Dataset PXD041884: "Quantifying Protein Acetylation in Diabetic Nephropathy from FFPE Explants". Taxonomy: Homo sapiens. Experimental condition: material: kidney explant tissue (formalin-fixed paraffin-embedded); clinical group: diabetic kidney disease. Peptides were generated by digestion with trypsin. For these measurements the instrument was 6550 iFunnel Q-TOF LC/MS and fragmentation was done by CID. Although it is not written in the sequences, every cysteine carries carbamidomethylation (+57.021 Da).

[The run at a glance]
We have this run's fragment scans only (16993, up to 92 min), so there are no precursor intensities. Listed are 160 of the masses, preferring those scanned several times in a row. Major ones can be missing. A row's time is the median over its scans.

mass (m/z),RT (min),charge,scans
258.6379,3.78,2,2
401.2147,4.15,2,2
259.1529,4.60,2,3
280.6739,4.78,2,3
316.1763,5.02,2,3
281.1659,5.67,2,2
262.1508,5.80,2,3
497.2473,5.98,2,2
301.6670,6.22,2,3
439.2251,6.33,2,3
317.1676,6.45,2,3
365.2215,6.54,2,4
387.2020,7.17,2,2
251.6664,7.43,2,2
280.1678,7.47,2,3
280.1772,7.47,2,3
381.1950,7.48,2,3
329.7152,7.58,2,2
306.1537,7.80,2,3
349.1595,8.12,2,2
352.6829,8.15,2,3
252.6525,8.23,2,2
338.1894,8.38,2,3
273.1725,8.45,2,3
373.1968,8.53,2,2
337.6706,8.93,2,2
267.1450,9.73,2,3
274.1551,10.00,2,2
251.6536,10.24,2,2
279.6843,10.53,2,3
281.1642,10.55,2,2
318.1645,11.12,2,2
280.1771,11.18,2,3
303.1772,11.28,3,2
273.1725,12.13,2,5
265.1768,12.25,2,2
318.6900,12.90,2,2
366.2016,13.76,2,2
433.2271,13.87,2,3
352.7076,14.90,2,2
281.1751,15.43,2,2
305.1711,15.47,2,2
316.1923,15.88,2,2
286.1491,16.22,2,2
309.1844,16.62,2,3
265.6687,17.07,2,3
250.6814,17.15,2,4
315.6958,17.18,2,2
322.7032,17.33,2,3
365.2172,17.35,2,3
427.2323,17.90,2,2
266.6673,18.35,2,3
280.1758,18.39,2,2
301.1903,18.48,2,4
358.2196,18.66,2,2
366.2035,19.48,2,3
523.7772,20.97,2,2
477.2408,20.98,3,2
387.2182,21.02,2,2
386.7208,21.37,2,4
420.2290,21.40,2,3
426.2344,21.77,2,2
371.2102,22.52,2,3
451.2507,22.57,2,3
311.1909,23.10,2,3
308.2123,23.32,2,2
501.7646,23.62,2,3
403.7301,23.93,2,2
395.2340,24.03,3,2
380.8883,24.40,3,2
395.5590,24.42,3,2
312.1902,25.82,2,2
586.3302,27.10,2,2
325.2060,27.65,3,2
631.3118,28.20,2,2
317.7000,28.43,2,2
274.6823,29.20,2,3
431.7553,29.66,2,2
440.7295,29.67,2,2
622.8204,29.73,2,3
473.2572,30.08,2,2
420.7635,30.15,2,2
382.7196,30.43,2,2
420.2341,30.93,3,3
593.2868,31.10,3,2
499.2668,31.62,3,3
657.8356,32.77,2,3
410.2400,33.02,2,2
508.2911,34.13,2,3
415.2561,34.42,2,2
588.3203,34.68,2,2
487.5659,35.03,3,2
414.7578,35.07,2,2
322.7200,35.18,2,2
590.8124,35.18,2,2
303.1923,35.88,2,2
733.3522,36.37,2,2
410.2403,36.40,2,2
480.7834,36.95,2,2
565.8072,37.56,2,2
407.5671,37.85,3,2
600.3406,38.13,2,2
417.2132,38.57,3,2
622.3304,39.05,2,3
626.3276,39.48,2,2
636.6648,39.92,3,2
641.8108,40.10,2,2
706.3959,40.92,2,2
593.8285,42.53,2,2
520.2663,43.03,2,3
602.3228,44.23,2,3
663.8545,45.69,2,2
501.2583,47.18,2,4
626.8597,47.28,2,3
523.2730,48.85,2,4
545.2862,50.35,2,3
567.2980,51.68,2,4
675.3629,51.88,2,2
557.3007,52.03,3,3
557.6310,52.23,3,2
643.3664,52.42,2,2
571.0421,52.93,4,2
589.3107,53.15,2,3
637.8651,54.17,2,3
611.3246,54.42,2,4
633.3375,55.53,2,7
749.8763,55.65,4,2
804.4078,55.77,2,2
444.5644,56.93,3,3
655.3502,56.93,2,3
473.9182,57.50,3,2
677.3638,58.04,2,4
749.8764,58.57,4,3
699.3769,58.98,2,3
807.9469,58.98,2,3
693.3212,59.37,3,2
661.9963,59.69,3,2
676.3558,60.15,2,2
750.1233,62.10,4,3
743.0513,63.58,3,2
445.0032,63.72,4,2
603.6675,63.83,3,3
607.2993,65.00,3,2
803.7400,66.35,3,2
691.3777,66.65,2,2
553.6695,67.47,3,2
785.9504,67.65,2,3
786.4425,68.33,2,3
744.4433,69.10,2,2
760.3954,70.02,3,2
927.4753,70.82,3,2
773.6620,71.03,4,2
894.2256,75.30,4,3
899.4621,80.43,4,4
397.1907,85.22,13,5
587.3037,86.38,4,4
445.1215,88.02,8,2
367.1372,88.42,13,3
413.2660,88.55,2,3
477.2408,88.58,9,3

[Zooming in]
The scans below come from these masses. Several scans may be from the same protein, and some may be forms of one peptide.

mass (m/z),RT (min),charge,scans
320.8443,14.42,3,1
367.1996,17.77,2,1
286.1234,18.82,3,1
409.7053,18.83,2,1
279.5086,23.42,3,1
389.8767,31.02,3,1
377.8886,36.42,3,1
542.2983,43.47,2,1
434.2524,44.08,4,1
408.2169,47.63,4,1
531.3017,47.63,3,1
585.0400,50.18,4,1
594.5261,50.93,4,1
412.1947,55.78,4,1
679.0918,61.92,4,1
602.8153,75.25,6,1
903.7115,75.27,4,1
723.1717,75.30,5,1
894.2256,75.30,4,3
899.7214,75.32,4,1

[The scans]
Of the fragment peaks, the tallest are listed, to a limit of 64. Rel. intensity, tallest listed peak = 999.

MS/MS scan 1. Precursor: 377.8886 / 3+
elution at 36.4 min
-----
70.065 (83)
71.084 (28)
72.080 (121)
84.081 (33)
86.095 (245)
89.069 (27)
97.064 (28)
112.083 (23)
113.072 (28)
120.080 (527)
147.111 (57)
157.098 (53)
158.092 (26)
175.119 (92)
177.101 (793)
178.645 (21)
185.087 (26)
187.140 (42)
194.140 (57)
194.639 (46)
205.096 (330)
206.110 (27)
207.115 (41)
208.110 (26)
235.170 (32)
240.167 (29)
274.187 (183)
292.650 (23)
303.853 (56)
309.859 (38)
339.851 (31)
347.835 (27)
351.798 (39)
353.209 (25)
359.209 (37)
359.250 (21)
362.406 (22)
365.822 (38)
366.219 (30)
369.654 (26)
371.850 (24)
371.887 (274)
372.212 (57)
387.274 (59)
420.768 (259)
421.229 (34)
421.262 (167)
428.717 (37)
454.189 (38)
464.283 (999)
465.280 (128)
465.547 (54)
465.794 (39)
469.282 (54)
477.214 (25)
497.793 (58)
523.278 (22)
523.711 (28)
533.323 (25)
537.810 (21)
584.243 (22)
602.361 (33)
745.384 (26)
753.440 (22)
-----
Labelled peaks: 175.119: y1 +R, 274.187: y2 +V, 387.274: y3 +L, 194.140: y3²⁺, 420.768: y7²⁺, 464.283: y8²⁺ +S, 309.859: y8³⁺, 537.810: y9²⁺ +F, 205.096: b2 +GF, 745.384: b7, 158.092: y1-NH3, 421.229: b8-NH3²⁺, 177.101: a2, 371.887: prec-H2O³⁺, 372.212: prec-NH3³⁺, 70.065: P immonium, 72.080: V immonium, 86.095: L/I immonium, 120.080: F immonium
Rank 1: GFSPK(+14.02)DVLVR - leaning / GFSPKD(+14.02)VLVR - doubtful
The doubt is over which residue is modified.
Protein: Immunoglobulin heavy constant alpha 1 (IGHA1, P01876) (or a close relative)

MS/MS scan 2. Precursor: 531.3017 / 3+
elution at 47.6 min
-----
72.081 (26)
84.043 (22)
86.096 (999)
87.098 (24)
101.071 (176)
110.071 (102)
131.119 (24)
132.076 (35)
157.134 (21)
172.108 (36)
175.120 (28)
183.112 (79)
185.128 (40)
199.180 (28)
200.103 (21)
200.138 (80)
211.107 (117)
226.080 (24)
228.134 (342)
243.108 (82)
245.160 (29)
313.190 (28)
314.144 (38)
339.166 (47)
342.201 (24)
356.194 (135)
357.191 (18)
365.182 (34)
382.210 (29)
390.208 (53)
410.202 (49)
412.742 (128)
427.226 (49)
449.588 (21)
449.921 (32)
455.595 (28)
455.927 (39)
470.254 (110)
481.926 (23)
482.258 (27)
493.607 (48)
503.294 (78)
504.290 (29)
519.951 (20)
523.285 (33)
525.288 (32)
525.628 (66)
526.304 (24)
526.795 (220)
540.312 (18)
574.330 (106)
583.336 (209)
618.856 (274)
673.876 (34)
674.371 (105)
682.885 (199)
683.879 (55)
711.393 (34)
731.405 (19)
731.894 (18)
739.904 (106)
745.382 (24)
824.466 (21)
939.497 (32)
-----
Labelled peaks: 175.120: y1 +R, 390.208: y4 +GSA, 503.294: y5 +L, 574.330: y6 +A, 711.393: y7 +H, 824.466: y8 +L, 412.742: y8²⁺, 939.497: y9 +D, 470.254: y9²⁺, 526.795: y10²⁺ +L, 583.336: y11²⁺ +L, 618.856: y12²⁺ +A, 682.885: y13²⁺ +Q, 455.595: y13³⁺, 739.904: y14²⁺ +N, 493.607: y14³⁺, 228.134: b2 +LN, 356.194: b3 +Q, 427.226: b4 +A, 540.312: b5 +L, 673.876: b13²⁺, 674.371: y13-NH3²⁺, 211.107: b2-NH3, 339.166: b3-NH3, 410.202: b4-NH3, 523.285: b5-NH3, 200.138: a2, 525.628: prec-NH3³⁺, 157.134: int AL-CO, 172.108: int QA-CO, 185.128: int AL, 200.103: int QA, 243.108: int NQ, 314.144: int NQA, 342.201: int LLD, 84.043: Q-NH3 immonium, 86.096: L/I immonium, 101.071: Q immonium, 110.071: H immonium, 87.098: L/I immonium M+1, 455.927: y13³⁺ M+1
Rank 1: LNQALLDLHALGSAR - confident
Protein: Ferritin light chain (FTL, P02792)

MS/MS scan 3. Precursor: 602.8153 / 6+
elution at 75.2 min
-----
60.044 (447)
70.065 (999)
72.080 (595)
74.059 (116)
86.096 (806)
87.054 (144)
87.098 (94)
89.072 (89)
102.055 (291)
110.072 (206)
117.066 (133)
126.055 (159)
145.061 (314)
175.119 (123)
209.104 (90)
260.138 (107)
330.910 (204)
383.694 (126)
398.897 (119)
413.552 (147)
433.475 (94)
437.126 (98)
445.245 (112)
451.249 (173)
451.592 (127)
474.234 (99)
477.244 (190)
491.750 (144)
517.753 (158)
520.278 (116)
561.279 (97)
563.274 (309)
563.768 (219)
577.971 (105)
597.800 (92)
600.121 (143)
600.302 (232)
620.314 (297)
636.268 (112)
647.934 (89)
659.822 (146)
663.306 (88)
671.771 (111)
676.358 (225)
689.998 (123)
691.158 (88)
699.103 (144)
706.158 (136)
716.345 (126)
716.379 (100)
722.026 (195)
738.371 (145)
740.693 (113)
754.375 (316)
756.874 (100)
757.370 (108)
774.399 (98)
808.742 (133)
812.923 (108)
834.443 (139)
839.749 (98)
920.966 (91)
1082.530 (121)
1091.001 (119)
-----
Labelled peaks: 175.119: y1 +R, 260.138: y4²⁺ +CLA, 620.314: y5 +T, 834.443: y7 +TL, 812.923: y14²⁺, 1082.530: y19²⁺, 145.061: b2 +SG, 563.274: b10²⁺, 413.552: b11³⁺ +L, 676.358: b12²⁺ +L, 451.249: b12³⁺, 716.379: y6-NH3, 920.966: b17-H2O²⁺, 60.044: a1, 117.066: a2, 70.065: P immonium, 72.080: V immonium, 74.059: T immonium, 86.096: L/I immonium, 87.054: N immonium, 102.055: E immonium, 110.072: H immonium, 87.098: L/I immonium M+1
Rank 1: SGNTFRPEVHLLPPPSEELALNELVTLTCLAR plus a potassium ion in place of a proton (+37.956 Da), site not determined - tentative
Protein: Immunoglobulin heavy constant alpha 1 (IGHA1, P01876) (or a close relative), if the peptide is right

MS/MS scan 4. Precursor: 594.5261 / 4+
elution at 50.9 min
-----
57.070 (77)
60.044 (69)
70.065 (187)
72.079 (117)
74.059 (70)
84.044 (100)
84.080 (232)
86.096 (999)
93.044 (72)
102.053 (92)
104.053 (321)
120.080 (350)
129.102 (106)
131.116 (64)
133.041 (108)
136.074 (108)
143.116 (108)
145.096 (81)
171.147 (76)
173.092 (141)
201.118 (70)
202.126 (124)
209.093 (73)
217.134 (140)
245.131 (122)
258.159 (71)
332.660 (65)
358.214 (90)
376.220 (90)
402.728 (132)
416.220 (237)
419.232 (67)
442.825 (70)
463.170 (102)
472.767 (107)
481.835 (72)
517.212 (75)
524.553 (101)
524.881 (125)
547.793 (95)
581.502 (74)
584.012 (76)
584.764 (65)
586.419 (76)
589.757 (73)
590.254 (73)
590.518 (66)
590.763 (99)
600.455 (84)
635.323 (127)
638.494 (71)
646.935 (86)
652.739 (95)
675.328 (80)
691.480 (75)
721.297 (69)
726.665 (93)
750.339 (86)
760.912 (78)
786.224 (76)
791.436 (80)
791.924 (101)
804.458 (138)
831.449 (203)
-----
Labelled peaks: nothing assigned
Rank 1: no reliable match

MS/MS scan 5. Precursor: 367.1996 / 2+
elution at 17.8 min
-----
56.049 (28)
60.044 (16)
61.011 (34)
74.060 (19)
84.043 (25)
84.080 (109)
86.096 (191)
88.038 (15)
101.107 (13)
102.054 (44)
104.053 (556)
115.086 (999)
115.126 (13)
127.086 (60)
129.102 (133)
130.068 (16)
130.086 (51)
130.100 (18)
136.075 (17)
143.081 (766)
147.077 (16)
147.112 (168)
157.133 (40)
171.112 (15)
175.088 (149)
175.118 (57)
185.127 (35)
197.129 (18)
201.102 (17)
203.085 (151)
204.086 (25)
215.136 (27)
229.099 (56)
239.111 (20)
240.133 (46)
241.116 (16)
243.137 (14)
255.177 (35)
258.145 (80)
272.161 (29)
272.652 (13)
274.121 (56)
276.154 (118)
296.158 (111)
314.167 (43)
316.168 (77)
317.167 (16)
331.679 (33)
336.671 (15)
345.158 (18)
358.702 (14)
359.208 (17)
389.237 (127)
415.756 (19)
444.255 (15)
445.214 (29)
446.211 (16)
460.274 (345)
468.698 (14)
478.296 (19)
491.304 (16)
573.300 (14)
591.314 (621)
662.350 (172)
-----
Labelled peaks: 147.112: y1 +K, 276.154: y2 +E, 389.237: y3 +L, 460.274: y4 +A, 591.314: y5 +M, 296.158: y5²⁺, 662.350: y6 +A, 331.679: y6²⁺, 143.081: b2 +AA, 274.121: b3 +M, 345.158: b4 +A, 129.102: y1-H2O, 130.086: y1-NH3, 258.145: y2-H2O, 573.300: y5-H2O, 115.086: a2, 157.133: int AL-CO, 175.088: int AM-CO, 185.127: int AL, 203.085: int AM, 314.167: int ALE, 316.168: int MAL, 84.043: E-H2O immonium, 84.080: K-NH3 immonium, 86.096: L/I immonium, 101.107: K immonium, 102.054: E immonium, 104.053: M immonium, 204.086: int AM M+1
Rank 1: AAMALEK - confident
Protein: Ferritin light chain (FTL, P02792)

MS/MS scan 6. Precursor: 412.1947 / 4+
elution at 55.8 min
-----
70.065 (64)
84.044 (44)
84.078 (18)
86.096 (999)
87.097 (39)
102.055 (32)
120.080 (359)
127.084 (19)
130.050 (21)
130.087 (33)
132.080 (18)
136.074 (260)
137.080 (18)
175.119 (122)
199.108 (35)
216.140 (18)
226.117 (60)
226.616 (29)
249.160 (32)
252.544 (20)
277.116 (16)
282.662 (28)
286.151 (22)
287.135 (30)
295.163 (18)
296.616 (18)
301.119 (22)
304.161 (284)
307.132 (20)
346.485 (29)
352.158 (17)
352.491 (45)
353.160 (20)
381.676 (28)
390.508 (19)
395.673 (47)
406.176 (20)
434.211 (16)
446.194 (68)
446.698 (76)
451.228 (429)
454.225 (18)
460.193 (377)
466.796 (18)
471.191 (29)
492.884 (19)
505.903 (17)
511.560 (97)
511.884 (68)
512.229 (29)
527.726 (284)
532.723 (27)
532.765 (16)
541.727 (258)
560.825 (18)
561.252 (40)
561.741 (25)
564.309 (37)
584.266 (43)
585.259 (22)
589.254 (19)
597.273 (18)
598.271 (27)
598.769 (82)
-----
Labelled peaks: 175.119: y1 +R, 304.161: y2 +E, 451.228: y3 +F, 226.117: y3²⁺, 564.309: y4 +L, 282.662: y4²⁺, 561.252: y9²⁺, 454.225: b5, 286.151: y2-H2O, 287.135: y2-NH3, 434.211: y3-NH3, 277.116: int FE, 70.065: P immonium, 84.044: E-H2O immonium, 86.096: L/I immonium, 102.055: E immonium, 120.080: F immonium, 136.074: Y immonium
Rank 1: LGGPEAGLGEYLFER plus a calcium ion in place of two protons (+37.947 Da), site not determined - tentative
Protein: Ferritin light chain (FTL, P02792), if the peptide is right

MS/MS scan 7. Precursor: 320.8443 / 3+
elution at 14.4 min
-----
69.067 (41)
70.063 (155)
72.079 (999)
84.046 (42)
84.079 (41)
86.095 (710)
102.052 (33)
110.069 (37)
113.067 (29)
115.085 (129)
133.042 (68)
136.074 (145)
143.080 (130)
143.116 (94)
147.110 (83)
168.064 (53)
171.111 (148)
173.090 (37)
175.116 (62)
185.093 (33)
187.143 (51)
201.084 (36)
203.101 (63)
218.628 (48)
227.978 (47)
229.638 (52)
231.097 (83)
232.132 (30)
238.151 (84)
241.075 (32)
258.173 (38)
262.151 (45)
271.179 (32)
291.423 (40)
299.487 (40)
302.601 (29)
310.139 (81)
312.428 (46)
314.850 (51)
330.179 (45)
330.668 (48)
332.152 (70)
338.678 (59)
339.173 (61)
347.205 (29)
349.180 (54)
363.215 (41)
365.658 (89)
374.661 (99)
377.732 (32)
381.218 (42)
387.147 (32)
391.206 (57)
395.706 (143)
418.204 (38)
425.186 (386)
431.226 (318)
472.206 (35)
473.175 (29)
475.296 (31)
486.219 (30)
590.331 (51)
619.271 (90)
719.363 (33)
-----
Labelled peaks: 147.110: y1 +K, 475.296: y3 +WK(+14.02), 238.151: y3²⁺, 590.331: y4 +D, 719.363: y5 +E, 395.706: y6²⁺ +A, 431.226: y7²⁺ +A, 171.111: b2 +VA, 486.219: b5 +AED, 229.638: y3-NH3²⁺, 143.116: a2, 387.147: int AAED, 72.079: V immonium, 84.079: K-NH3 immonium
Rank 1: VAAEDWK(+14.02)K - leaning / VAAEDWKK(+14.02) - doubtful
The doubt is over which residue is modified.
Protein: Immunoglobulin heavy constant alpha 1 (IGHA1, P01876) (or a close relative)

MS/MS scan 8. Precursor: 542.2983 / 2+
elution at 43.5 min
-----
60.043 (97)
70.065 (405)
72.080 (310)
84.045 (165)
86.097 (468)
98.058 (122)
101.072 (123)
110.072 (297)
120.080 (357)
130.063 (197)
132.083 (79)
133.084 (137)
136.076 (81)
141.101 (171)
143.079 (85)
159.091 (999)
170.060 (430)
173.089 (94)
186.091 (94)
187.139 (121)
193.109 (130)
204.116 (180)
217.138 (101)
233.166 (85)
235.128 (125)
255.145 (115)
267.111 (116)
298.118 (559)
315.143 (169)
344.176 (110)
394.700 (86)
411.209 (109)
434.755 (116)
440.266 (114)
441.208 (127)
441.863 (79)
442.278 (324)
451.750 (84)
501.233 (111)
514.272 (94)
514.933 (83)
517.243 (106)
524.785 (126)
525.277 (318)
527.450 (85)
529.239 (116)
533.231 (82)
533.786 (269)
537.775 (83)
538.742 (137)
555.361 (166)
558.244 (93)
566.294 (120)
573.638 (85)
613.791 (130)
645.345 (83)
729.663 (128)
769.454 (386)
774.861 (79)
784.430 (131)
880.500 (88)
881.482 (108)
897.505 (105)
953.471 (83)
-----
Labelled peaks: 442.278: y4, 555.361: y5 +L, 769.454: y7 +DV, 897.505: y8 +Q, 315.143: b2 +WQ, 529.239: b4 +DV, 880.500: y8-NH3, 298.118: b2-NH3, 533.786: prec-NH3²⁺, 70.065: P immonium, 72.080: V immonium, 84.045: Q-NH3 immonium, 86.097: L/I immonium, 101.072: Q immonium, 159.091: W immonium
Rank 1: WQDVLPVAR - confident
Protein: Tetratricopeptide repeat protein 38 (TTC38, Q5R3I4)

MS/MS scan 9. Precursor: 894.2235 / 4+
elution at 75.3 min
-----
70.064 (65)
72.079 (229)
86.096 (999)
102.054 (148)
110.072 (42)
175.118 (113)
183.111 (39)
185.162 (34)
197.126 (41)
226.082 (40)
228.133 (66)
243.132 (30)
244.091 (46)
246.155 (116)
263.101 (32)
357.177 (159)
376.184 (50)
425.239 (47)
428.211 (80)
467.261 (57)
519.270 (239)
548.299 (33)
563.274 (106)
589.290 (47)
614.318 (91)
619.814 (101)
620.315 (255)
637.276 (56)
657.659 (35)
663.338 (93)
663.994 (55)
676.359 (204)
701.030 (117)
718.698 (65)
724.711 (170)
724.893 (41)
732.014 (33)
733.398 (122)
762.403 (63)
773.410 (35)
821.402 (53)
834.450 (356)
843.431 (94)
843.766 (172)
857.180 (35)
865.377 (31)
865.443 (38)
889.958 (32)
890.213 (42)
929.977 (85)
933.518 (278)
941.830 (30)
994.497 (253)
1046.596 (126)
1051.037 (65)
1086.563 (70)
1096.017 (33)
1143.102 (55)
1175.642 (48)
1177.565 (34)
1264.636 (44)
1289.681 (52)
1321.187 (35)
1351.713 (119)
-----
Labelled peaks: 175.118: y1 +R, 246.155: y2 +A, 519.270: y4 +CL, 620.315: y5 +T, 733.398: y6 +L, 834.450: y7 +T, 933.518: y8 +V, 467.261: y8²⁺, 1046.596: y9 +L, 1175.642: y10 +E, 1289.681: y11 +N, 563.274: b10²⁺, 619.814: b11²⁺ +L, 1351.713: b12 +L, 676.359: b12²⁺, 724.893: b13²⁺ +P, 773.410: b14²⁺ +P, 548.299: b15³⁺ +P, 865.443: b16²⁺ +S, 929.977: b17²⁺ +E, 994.497: b18²⁺ +E, 663.338: b18³⁺, 1051.037: b19²⁺ +L, 701.030: b19³⁺, 1086.563: b20²⁺ +A, 724.711: b20³⁺, 1143.102: b21²⁺ +L, 762.403: b21³⁺, 1264.636: b23²⁺ +NE, 843.431: b23³⁺, 1321.187: b24²⁺ +L, 889.958: prec-NH3⁴⁺, 226.082: int NE-H2O, 228.133: int LN, 243.132: int EL, 244.091: int NE, 357.177: int LNE, 428.211: int ALNE, 70.064: P immonium, 72.079: V immonium, 86.096: L/I immonium, 102.054: E immonium, 110.072: H immonium, 843.766: b23³⁺ M+1, 890.213: prec-NH3⁴⁺ M+1
Rank 1: SGNTFRPEVHLLPPPSEELALNELVTLTCLAR - confident
Protein: Immunoglobulin heavy constant alpha 1 (IGHA1, P01876) (or a close relative)

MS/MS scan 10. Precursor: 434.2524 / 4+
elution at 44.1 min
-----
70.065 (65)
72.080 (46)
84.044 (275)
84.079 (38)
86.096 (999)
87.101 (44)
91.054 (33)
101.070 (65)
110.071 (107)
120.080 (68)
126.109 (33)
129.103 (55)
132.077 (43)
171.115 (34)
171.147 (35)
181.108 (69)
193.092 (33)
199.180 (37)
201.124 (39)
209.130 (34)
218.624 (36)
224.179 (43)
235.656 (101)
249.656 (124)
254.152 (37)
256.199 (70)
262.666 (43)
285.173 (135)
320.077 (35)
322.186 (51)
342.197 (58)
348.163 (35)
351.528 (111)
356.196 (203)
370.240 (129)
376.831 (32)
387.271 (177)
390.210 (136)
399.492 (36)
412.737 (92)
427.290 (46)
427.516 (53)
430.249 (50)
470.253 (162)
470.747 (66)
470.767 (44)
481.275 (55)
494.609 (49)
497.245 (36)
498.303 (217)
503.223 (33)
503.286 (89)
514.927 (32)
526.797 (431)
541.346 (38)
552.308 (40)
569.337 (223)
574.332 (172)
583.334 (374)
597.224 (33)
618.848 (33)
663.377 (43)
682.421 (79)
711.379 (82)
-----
Against scan 2, the neutral mass is about 142.10 Da heavier. The peaks in common include that scan's y5, y6, y7, y8²⁺, y9²⁺, y10²⁺, y11²⁺ and y12²⁺. Shifted by that mass: scan 2's b2 to 370.240 (b3 here), b3 to 498.303 (b4 here), b4 to 569.337 (b5 here), b5 to 682.421 (b6 here).
Labelled peaks: 390.210: y4, 503.286: y5 +L, 574.332: y6 +A, 711.379: y7 +H, 356.196: y7²⁺, 412.737: y8²⁺ +L, 470.253: y9²⁺ +D, 526.797: y10²⁺ +L, 351.528: y10³⁺, 583.334: y11²⁺ +L, 618.848: y12²⁺ +A, 256.199: b2 +K(+14.02)L, 370.240: b3 +N, 498.303: b4 +Q, 249.656: b4²⁺, 569.337: b5 +A, 285.173: b5²⁺, 682.421: b6 +L, 481.275: b4-NH3, 552.308: b5-NH3, 541.346: a5, 322.186: int LHA, 342.197: int LLD, 84.044: Q-NH3 immonium, 86.096: L/I immonium, 101.070: Q immonium, 110.071: H immonium
Rank 1: K(+14.02)LNQALLDLHALGSAR - leaning
Protein: Ferritin light chain (FTL, P02792), if the peptide is right

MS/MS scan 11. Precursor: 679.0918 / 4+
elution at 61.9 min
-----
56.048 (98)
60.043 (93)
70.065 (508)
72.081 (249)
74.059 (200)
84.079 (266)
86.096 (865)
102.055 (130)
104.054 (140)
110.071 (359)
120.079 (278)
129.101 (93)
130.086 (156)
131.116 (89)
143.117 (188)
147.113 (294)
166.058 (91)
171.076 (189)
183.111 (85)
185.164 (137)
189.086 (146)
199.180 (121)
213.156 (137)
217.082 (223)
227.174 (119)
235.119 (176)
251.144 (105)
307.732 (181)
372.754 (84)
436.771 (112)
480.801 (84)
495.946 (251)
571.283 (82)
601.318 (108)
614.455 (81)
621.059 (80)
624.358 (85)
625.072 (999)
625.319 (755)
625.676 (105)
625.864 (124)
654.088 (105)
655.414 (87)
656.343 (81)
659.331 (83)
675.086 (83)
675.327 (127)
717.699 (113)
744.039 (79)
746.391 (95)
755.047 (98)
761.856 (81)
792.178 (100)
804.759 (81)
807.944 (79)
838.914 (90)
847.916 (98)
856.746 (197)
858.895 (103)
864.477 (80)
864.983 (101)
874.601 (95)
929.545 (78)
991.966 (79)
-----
Labelled peaks: 147.113: y1 +K, 74.059: y1²⁺, 614.455: y5, 307.732: y5²⁺, 436.771: y7²⁺ +EE, 624.358: y10²⁺ +FLD, 495.946: y12³⁺ +TH, 807.944: y13²⁺ +E, 864.477: y14²⁺ +L, 625.676: y15³⁺ +F, 755.047: y18³⁺ +LCD, 625.072: y20⁴⁺ +PH, 217.082: b2 +TD, 129.101: y1-H2O, 130.086: y1-NH3, 189.086: a2, 70.065: P immonium, 72.081: V immonium, 84.079: K-NH3 immonium, 86.096: L/I immonium, 102.055: E immonium, 110.071: H immonium, 120.079: F immonium, 625.319: y20⁴⁺ M+1, 864.983: y14²⁺ M+1
Rank 1: TDPHLCDFLETHFLDEEVK(+14.02)LIK - doubtful
Protein: Ferritin light chain (FTL, P02792), if the peptide is right

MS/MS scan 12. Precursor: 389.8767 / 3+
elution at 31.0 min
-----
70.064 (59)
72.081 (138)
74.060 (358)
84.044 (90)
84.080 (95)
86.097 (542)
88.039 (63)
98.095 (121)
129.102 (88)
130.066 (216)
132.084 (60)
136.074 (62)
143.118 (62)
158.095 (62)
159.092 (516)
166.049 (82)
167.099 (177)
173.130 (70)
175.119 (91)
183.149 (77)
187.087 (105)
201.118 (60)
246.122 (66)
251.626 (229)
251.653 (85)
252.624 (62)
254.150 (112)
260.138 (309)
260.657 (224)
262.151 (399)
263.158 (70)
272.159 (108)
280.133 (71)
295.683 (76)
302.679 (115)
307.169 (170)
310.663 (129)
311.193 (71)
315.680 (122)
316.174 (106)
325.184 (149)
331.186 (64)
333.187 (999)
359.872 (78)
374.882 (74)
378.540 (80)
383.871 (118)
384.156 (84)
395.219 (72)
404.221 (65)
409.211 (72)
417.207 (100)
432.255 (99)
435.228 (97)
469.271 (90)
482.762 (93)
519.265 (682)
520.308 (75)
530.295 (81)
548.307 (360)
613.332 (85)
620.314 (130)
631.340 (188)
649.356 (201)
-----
Labelled peaks: 175.119: y1 +R, 262.151: y2 +S, 333.187: y3 +A, 167.099: y3²⁺, 519.265: y4 +W, 260.138: y4²⁺, 620.314: y5 +T, 310.663: y5²⁺, 272.159: b2 +EK(+14.02), 435.228: b3 +Y, 548.307: b4 +L, 649.356: b5 +T, 325.184: b5²⁺, 158.095: y1-NH3, 251.626: y4-NH3²⁺, 254.150: b2-H2O, 417.207: b3-H2O, 530.295: b4-H2O, 631.340: b5-H2O, 316.174: b5-H2O²⁺, 409.211: b6-H2O²⁺, 383.871: prec-H2O³⁺, 74.060: T immonium, 84.044: E-H2O immonium, 86.097: L/I immonium, 136.074: Y immonium, 159.092: W immonium
Rank 1: EK(+14.02)YLTWASR - leaning / E(+14.02)KYLTWASR - doubtful
The doubt is over which residue is modified.
Protein: Immunoglobulin heavy constant alpha 1 (IGHA1, P01876) (or a close relative)

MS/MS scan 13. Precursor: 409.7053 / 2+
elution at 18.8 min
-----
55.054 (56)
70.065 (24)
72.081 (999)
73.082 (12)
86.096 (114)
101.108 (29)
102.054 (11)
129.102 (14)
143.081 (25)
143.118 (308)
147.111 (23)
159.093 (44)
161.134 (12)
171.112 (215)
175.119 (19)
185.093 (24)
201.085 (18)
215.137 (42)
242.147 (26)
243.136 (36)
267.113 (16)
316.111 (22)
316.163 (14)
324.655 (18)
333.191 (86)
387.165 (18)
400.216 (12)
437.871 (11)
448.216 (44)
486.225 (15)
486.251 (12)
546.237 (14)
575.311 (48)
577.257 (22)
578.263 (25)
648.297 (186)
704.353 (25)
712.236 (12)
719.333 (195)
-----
Labelled peaks: 147.111: y1 +K, 333.191: y2 +W, 448.216: y3 +D, 577.257: y4 +E, 648.297: y5 +A, 324.655: y5²⁺, 719.333: y6 +A, 171.112: b2 +VA, 242.147: b3 +A, 486.225: b5 +ED, 129.102: y1-H2O, 316.163: y2-NH3, 143.118: a2, 143.081: int AA, 201.085: int AE, 316.111: int AED, 72.081: V immonium, 101.108: K immonium, 102.054: E immonium, 159.093: W immonium, 73.082: V immonium M+1
Rank 1: VAAEDWK - confident
Protein: Immunoglobulin heavy constant alpha 1 (IGHA1, P01876) (or a close relative)

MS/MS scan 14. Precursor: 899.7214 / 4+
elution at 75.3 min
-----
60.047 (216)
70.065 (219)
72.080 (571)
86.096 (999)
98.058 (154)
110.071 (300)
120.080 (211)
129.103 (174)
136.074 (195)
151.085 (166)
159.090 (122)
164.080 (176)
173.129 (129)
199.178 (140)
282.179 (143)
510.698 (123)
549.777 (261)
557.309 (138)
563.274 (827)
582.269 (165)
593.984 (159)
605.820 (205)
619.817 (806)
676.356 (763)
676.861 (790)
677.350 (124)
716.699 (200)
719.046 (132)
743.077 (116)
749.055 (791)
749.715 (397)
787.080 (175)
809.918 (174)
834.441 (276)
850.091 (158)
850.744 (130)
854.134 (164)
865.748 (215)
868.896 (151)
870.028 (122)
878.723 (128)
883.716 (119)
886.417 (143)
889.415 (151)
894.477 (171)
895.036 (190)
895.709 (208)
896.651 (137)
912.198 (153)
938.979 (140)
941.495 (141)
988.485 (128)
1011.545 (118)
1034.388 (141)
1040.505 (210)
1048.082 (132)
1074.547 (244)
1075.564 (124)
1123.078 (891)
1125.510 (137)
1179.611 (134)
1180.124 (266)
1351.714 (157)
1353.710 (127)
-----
Labelled peaks: 834.441: y7, 1074.547: y19²⁺, 1123.078: y20²⁺ +P, 1179.611: y21²⁺ +L, 889.415: b8, 988.485: b9 +V, 563.274: b10²⁺ +H, 619.817: b11²⁺ +L, 1351.714: b12 +L, 676.356: b12²⁺, 850.744: b23³⁺, 70.065: P immonium, 72.080: V immonium, 86.096: L/I immonium, 110.071: H immonium, 120.080: F immonium, 676.861: b12²⁺ M+1
Rank 1: SGNTFRPEVHLLPPPSEELALNELVTLTCLAR with a sodium ion in place of a proton (+21.982 Da); the site is not settled - tentative
Protein: Immunoglobulin heavy constant alpha 1 (IGHA1, P01876) (or a close relative), if the peptide is right

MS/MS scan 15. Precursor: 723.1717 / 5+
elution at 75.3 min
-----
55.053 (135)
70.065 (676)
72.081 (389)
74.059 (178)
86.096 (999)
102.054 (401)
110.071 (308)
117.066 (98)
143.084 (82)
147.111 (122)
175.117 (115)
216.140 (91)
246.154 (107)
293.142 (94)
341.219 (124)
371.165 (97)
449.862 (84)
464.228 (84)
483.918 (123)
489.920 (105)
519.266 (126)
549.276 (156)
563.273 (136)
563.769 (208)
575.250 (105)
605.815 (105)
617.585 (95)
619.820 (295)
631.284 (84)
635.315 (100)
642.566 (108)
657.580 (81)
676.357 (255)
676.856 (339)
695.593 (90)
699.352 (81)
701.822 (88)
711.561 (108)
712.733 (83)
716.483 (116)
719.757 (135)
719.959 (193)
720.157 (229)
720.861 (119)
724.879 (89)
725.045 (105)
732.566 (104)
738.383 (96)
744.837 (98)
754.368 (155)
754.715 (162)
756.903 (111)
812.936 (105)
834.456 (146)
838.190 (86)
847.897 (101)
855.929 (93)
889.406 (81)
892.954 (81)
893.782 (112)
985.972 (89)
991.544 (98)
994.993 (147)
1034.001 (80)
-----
Labelled peaks: 175.117: y1 +R, 246.154: y2 +A, 519.266: y4 +CL, 834.456: y7 +TLT, 720.861: y12²⁺, 812.936: y14²⁺ +LA, 1034.001: y18²⁺, 889.406: b8, 563.273: b10²⁺ +VH, 619.820: b11²⁺ +L, 676.357: b12²⁺ +L, 724.879: b13²⁺ +P, 893.782: b24³⁺, 985.972: b18-NH3²⁺, 117.066: a2, 719.757: prec-NH3⁵⁺, 70.065: P immonium, 72.081: V immonium, 74.059: T immonium, 86.096: L/I immonium, 102.054: E immonium, 110.071: H immonium, 676.856: b12²⁺ M+1, 719.959: prec-NH3⁵⁺ M+1, 720.157: prec-NH3⁵⁺ M+2
Rank 1: SGNTFRPEVHLLPPPSEELALNELVTLTCLAR, carrying a potassium ion in place of a proton (+37.956 Da) at an undetermined site - tentative
Protein: Immunoglobulin heavy constant alpha 1 (IGHA1, P01876) (or a close relative), if the peptide is right

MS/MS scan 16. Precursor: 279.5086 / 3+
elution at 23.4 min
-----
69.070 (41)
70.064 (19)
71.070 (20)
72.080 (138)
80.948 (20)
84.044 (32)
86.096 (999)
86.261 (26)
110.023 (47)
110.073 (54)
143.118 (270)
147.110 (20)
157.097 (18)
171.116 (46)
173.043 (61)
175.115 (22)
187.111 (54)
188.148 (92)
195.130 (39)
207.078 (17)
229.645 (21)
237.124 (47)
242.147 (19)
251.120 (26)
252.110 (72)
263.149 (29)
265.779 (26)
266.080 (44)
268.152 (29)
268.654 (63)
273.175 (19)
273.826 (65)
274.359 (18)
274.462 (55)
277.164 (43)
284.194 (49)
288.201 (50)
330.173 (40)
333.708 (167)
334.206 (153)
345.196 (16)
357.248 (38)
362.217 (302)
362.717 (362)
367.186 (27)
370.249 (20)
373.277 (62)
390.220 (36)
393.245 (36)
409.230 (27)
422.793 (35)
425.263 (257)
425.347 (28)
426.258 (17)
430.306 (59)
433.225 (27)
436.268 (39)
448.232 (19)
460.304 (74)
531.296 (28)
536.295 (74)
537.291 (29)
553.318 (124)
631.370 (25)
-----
Labelled peaks: 288.201: y2 +LR, 425.263: y3 +H, 553.318: y4 +Q, 277.164: y4²⁺, 333.708: y5²⁺ +L, 362.217: y6²⁺ +G, 284.194: b3 +LGL, 536.295: y4-NH3, 268.654: y4-NH3²⁺, 531.296: b5-H2O, 143.118: a2, 84.044: Q-NH3 immonium, 86.096: L/I immonium, 110.073: H immonium
Rank 1: LGLQHLR - confident
Protein: ADP-ribosylation factor 5 (ARF5, P84085)

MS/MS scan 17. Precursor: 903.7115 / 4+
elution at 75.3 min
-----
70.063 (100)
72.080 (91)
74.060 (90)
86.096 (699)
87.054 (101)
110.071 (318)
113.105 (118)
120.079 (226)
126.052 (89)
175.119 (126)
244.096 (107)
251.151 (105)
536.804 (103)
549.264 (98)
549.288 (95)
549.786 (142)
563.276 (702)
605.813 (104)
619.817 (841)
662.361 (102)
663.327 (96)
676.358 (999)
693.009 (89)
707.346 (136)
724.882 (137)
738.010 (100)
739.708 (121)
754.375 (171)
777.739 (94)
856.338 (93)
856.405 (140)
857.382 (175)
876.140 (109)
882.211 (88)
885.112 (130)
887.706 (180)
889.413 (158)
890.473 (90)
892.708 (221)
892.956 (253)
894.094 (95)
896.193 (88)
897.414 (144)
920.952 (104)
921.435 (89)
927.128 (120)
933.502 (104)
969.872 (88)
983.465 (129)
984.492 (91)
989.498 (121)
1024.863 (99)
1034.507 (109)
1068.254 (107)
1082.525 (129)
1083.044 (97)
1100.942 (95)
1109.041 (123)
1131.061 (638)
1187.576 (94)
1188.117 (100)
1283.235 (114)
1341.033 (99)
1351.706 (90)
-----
Labelled peaks: 175.119: y1 +R, 933.502: y8, 1082.525: y19²⁺, 1131.061: y20²⁺ +P, 663.327: b6, 889.413: b8 +PE, 563.276: b10²⁺ +VH, 619.817: b11²⁺ +L, 1351.706: b12 +L, 676.358: b12²⁺, 724.882: b13²⁺ +P, 251.151: int HL, 70.063: P immonium, 72.080: V immonium, 74.060: T immonium, 86.096: L/I immonium, 87.054: N immonium, 110.071: H immonium, 120.079: F immonium
Rank 1: SGNTFRPEVHLLPPPSEELALNELVTLTCLAR plus a potassium ion in place of a proton (+37.956 Da), site not determined - tentative
Protein: Immunoglobulin heavy constant alpha 1 (IGHA1, P01876) (or a close relative), if the peptide is right

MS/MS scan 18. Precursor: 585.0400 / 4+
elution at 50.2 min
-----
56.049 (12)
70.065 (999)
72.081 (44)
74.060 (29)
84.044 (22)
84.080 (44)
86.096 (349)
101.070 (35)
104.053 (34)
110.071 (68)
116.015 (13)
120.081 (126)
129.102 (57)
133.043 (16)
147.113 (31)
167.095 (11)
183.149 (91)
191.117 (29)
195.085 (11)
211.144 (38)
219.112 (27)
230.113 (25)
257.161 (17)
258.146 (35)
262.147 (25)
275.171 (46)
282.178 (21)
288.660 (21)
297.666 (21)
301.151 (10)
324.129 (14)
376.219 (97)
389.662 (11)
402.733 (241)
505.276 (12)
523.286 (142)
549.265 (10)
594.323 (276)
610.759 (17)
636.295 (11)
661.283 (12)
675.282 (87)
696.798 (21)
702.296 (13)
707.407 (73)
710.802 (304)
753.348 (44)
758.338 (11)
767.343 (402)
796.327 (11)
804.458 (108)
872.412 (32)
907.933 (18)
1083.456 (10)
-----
Labelled peaks: 147.113: y1 +K, 74.060: y1²⁺, 275.171: y2 +Q, 376.219: y3 +T, 523.286: y4 +F, 262.147: y4²⁺, 594.323: y5 +A, 297.666: y5²⁺, 707.407: y6 +L, 804.458: y7 +P, 402.733: y7²⁺, 301.151: b3 +KGD, 549.265: b5 +TF, 636.295: b6 +S, 796.327: b7 +C, 1083.456: b10 +MVG, 610.759: b11²⁺ +H, 675.282: b12²⁺ +E, 710.802: b13²⁺ +A, 767.343: b14²⁺ +L, 872.412: b16²⁺ +PL, 907.933: b17²⁺ +A, 129.102: y1-H2O, 257.161: y2-H2O, 258.146: y2-NH3, 505.276: y4-H2O, 288.660: y5-H2O²⁺, 389.662: b7-H2O²⁺, 758.338: b14-H2O²⁺, 183.149: int LP-CO, 191.117: int AF-CO, 195.085: int GH, 211.144: int LP, 219.112: int AF, 230.113: int TQ, 282.178: int ALP, 324.129: int GHE, 70.065: P immonium, 72.081: V immonium, 84.044: E-H2O immonium, 84.080: K-NH3 immonium, 86.096: L/I immonium, 101.070: Q immonium, 104.053: M immonium, 110.071: H immonium, 120.081: F immonium, 133.043: C(cam) immonium
Rank 1: KGDTFSCMVGHEALPLAFTQK - confident
Protein: Immunoglobulin heavy constant alpha 1 (IGHA1, P01876)

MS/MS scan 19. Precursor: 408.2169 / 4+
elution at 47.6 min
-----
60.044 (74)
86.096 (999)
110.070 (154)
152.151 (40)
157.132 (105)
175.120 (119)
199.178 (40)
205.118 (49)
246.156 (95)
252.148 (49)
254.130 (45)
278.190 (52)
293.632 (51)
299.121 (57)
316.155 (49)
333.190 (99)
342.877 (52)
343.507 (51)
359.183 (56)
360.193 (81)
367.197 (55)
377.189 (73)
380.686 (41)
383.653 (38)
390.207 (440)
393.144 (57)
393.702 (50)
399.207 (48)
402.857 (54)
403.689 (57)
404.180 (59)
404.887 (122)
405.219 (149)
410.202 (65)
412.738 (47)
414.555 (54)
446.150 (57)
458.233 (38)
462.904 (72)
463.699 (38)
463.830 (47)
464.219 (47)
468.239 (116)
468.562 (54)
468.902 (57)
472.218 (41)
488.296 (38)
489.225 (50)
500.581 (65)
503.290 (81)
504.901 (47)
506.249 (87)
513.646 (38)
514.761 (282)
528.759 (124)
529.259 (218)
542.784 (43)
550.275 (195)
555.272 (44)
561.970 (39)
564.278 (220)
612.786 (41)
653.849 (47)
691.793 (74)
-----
Against scan 2, the neutral mass is about 37.96 Da heavier. The peaks in common include that scan's y1, y4, y5 and y8²⁺. Shifted by that mass, divided by the ion's charge: scan 2's y9²⁺ to 489.225, y13³⁺ to 468.239, y14³⁺ to 506.249.
Labelled peaks: 175.120: y1 +R, 246.156: y2 +A, 333.190: y3 +S, 390.207: y4 +G, 503.290: y5 +L, 252.148: y5²⁺, 412.738: y8²⁺ +LHA, 489.225: y9²⁺ +D(+37.96), 468.239: y13³⁺, 506.249: y14³⁺ +N, 528.759: b9²⁺, 564.278: b10²⁺ +A, 316.155: y3-NH3, 410.202: b4-NH3, 555.272: b10-H2O²⁺, 60.044: S immonium, 86.096: L/I immonium, 110.070: H immonium
Rank 1: LNQALLDLHALGSAR plus a potassium ion in place of a proton (+37.956 Da), site not determined - fairly confident
Protein: Ferritin light chain (FTL, P02792)

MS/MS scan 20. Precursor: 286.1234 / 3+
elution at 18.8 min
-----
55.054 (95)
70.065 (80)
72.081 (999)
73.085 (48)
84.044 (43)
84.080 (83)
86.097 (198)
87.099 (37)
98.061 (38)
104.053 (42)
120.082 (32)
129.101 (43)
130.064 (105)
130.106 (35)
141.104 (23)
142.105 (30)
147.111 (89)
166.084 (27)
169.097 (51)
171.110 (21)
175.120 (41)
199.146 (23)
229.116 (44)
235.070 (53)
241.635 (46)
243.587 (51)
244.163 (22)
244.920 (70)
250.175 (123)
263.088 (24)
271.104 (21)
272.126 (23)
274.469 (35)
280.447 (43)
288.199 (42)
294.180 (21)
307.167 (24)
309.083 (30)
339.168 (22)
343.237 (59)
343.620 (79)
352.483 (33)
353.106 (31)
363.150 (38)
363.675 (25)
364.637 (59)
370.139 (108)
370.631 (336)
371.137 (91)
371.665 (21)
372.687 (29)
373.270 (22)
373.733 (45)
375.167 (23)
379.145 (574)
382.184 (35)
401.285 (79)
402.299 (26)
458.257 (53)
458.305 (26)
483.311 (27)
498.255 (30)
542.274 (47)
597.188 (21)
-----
Labelled peaks: 147.111: y1 +K, 243.587: y3²⁺ +D(+37.95)W, 343.620: y5²⁺ +AE, 379.145: y6²⁺ +A, 171.110: b2 +VA, 129.101: y1-H2O, 235.070: y3-NH3²⁺, 597.188: y4-H2O, 370.139: y6-H2O²⁺, 370.631: y6-NH3²⁺, 280.447: prec-NH3³⁺, 72.081: V immonium, 84.044: E-H2O immonium, 84.080: K-NH3 immonium, 73.085: V immonium M+1
Rank 1: VAAEDWK + a calcium ion in place of two protons (+37.947 Da) (site open) - tentative
Protein: Immunoglobulin heavy constant alpha 1 (IGHA1, P01876) (or a close relative), if the peptide is right

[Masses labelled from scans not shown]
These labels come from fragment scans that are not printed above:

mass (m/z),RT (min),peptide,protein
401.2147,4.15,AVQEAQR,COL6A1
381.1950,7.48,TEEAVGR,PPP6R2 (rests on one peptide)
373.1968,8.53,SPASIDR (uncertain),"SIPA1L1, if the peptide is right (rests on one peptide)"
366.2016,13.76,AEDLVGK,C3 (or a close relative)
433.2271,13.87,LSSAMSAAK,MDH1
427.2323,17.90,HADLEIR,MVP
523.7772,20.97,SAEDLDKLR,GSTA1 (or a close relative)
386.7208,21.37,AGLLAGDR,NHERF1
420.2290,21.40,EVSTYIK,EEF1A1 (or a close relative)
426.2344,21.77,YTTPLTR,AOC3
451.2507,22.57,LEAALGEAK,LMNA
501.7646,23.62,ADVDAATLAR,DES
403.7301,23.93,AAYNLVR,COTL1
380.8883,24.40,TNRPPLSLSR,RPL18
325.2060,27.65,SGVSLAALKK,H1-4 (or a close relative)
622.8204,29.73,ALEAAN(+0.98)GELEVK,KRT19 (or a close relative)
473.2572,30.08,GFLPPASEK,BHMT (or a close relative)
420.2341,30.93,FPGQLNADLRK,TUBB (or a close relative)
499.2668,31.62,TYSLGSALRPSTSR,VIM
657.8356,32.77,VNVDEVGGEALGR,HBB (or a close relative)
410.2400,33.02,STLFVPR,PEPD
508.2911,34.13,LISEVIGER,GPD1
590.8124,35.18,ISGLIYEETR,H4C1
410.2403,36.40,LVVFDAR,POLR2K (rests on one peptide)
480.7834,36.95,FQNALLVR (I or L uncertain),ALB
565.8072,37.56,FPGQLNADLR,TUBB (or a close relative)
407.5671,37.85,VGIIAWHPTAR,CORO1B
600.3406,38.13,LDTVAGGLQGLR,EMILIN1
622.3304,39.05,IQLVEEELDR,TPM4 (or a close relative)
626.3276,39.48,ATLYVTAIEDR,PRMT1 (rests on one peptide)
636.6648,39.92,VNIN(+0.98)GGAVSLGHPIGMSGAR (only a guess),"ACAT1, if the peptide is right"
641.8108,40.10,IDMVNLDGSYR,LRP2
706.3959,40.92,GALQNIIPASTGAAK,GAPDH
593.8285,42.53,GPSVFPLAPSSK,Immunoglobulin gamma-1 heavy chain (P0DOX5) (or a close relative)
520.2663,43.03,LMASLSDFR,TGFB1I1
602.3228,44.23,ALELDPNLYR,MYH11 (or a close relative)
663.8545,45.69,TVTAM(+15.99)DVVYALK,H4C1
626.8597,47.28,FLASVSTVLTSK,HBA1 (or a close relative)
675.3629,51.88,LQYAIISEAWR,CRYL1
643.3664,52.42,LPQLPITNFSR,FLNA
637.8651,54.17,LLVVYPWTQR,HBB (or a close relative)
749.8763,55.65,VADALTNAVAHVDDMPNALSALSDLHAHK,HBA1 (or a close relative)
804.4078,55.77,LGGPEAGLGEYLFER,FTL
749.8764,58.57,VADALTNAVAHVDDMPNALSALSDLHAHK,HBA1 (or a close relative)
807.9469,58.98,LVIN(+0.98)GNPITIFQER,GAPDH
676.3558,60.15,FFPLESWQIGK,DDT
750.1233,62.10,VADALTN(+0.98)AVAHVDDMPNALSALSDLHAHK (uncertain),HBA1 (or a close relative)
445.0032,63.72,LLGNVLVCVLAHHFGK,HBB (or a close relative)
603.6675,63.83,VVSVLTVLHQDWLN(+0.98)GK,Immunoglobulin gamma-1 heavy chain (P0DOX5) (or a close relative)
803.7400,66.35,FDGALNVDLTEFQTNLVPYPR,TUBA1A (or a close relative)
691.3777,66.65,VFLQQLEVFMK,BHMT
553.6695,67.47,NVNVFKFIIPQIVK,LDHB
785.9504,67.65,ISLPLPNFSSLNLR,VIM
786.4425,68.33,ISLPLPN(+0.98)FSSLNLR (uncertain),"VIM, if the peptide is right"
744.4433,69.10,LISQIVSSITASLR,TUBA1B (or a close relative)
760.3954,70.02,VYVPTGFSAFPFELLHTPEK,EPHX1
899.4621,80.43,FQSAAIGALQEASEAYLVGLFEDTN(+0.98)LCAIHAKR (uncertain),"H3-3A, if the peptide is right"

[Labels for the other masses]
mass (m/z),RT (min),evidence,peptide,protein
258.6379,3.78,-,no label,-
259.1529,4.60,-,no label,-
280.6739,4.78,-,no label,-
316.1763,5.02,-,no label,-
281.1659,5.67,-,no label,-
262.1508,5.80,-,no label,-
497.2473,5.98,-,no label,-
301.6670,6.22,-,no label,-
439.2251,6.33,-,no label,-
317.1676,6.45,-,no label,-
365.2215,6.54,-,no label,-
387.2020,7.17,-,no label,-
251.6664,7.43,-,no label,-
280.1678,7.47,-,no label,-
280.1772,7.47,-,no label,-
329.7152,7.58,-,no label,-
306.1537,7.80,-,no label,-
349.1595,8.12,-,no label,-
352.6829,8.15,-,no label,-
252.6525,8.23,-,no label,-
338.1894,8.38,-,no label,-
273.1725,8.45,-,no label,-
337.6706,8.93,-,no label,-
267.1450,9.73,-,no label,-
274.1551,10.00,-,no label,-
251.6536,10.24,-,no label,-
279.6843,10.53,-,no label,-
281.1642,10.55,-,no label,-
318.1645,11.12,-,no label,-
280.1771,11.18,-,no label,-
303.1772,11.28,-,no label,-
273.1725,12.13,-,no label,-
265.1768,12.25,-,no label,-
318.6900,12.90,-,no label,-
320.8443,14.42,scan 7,VAAEDWK(+14.02)K (site uncertain),IGHA1 (or a close relative)
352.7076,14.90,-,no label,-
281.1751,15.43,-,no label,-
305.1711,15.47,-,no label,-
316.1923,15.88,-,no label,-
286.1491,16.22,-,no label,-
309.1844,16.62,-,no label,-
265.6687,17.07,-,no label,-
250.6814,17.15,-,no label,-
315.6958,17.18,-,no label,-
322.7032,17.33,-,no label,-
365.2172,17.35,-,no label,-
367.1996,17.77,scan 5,AAMALEK,FTL
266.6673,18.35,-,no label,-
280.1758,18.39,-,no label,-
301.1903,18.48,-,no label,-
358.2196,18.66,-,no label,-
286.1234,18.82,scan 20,"VAAEDWK, carrying a calcium ion in place of two protons (+37.947 Da) at an undetermined site (uncertain)","IGHA1 (or a close relative), if the peptide is right"
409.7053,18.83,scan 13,VAAEDWK,IGHA1 (or a close relative)
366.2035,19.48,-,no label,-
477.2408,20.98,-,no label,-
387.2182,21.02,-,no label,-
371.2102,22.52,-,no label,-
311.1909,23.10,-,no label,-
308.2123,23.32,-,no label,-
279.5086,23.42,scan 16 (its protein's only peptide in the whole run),LGLQHLR,ARF5 (rests on one peptide)
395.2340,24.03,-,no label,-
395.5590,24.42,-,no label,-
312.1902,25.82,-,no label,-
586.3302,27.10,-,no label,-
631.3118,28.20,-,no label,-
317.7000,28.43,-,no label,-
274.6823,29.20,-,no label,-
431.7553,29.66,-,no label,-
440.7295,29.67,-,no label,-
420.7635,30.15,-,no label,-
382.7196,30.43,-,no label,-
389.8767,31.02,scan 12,EK(+14.02)YLTWASR (site uncertain),IGHA1 (or a close relative)
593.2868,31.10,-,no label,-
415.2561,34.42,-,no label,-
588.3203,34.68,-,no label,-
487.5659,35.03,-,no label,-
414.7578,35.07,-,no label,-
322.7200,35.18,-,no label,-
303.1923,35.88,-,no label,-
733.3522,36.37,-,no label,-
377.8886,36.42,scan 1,GFSPK(+14.02)DVLVR (site uncertain),IGHA1 (or a close relative)
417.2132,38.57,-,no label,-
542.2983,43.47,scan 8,WQDVLPVAR,TTC38
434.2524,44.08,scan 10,K(+14.02)LNQALLDLHALGSAR (uncertain),"FTL, if the peptide is right"
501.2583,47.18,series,"probably a PEG-type polymer or detergent, one of a series 44.026 Da apart in neutral mass",-
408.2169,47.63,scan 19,LNQALLDLHALGSAR + a potassium ion in place of a proton (+37.956 Da) (site open),FTL
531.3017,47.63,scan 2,LNQALLDLHALGSAR,FTL
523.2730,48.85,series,"probably a PEG-type polymer or detergent, one of a series 44.026 Da apart in neutral mass",-
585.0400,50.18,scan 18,KGDTFSCMVGHEALPLAFTQK,IGHA1
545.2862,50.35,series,"probably a PEG-type polymer or detergent, one of a series 44.026 Da apart in neutral mass",-
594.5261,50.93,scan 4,no label,-
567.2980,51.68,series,"probably a PEG-type polymer or detergent, one of a series 44.026 Da apart in neutral mass",-
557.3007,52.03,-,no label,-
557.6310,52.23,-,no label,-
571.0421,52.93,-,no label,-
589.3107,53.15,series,"probably a PEG-type polymer or detergent, one of a series 44.026 Da apart in neutral mass",-
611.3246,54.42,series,"probably a PEG-type polymer or detergent, one of a series 44.026 Da apart in neutral mass",-
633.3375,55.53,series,"probably a PEG-type polymer or detergent, one of a series 44.026 Da apart in neutral mass",-
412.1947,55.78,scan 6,LGGPEAGLGEYLFER with a calcium ion in place of two protons (+37.947 Da) (unlocalised) (only a guess),"FTL, if the peptide is right"
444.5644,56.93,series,"probably a PEG-type polymer or detergent, one of a series 44.026 Da apart in neutral mass",-
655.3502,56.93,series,"probably a PEG-type polymer or detergent, one of a series 44.026 Da apart in neutral mass",-
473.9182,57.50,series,"probably a PEG-type polymer or detergent, one of a series 44.026 Da apart in neutral mass",-
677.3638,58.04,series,"probably a PEG-type polymer or detergent, one of a series 44.026 Da apart in neutral mass",-
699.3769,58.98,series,"probably a PEG-type polymer or detergent, one of a series 44.026 Da apart in neutral mass",-
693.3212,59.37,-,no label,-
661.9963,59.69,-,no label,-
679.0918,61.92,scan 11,TDPHLCDFLETHFLDEEVK(+14.02)LIK (only a guess),"FTL, if the peptide is right"
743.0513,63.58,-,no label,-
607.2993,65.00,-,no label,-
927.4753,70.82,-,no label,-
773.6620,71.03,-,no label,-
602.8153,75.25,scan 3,SGNTFRPEVHLLPPPSEELALNELVTLTCLAR with a potassium ion in place of a proton (+37.956 Da) (unlocalised) (only a guess),"IGHA1 (or a close relative), if the peptide is right"
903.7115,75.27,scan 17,SGNTFRPEVHLLPPPSEELALNELVTLTCLAR with a potassium ion in place of a proton (+37.956 Da) (unlocalised) (only a guess),"IGHA1 (or a close relative), if the peptide is right"
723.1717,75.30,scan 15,"SGNTFRPEVHLLPPPSEELALNELVTLTCLAR and a potassium ion in place of a proton (+37.956 Da), position not fixed by the fragments (only a guess)","IGHA1 (or a close relative), if the peptide is right"
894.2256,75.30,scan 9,SGNTFRPEVHLLPPPSEELALNELVTLTCLAR,IGHA1 (or a close relative)
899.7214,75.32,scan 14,SGNTFRPEVHLLPPPSEELALNELVTLTCLAR with a sodium ion in place of a proton (+21.982 Da); the site is not settled (only a guess),"IGHA1 (or a close relative), if the peptide is right"
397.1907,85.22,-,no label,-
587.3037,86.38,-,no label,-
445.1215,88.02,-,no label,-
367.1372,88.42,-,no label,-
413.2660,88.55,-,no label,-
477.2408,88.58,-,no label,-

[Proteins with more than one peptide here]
- Scans 1, 7, 9, 12, 13 and 18: 6 peptides of Immunoglobulin heavy constant alpha 1 (IGHA1, P01876). These scans cover residues 222-263, 274-282 and 300-327 of its 398 residues. 5 of the peptides could also come from a close relative. Scans 3, 14, 15, 17 and 20 may belong here too.
- Scans 2, 5 and 19: 2 peptides of Ferritin light chain (FTL, P02792). These scans cover residues 99-105 and 107-121 of its 175 residues. Scans 6, 10 and 11 may belong here too.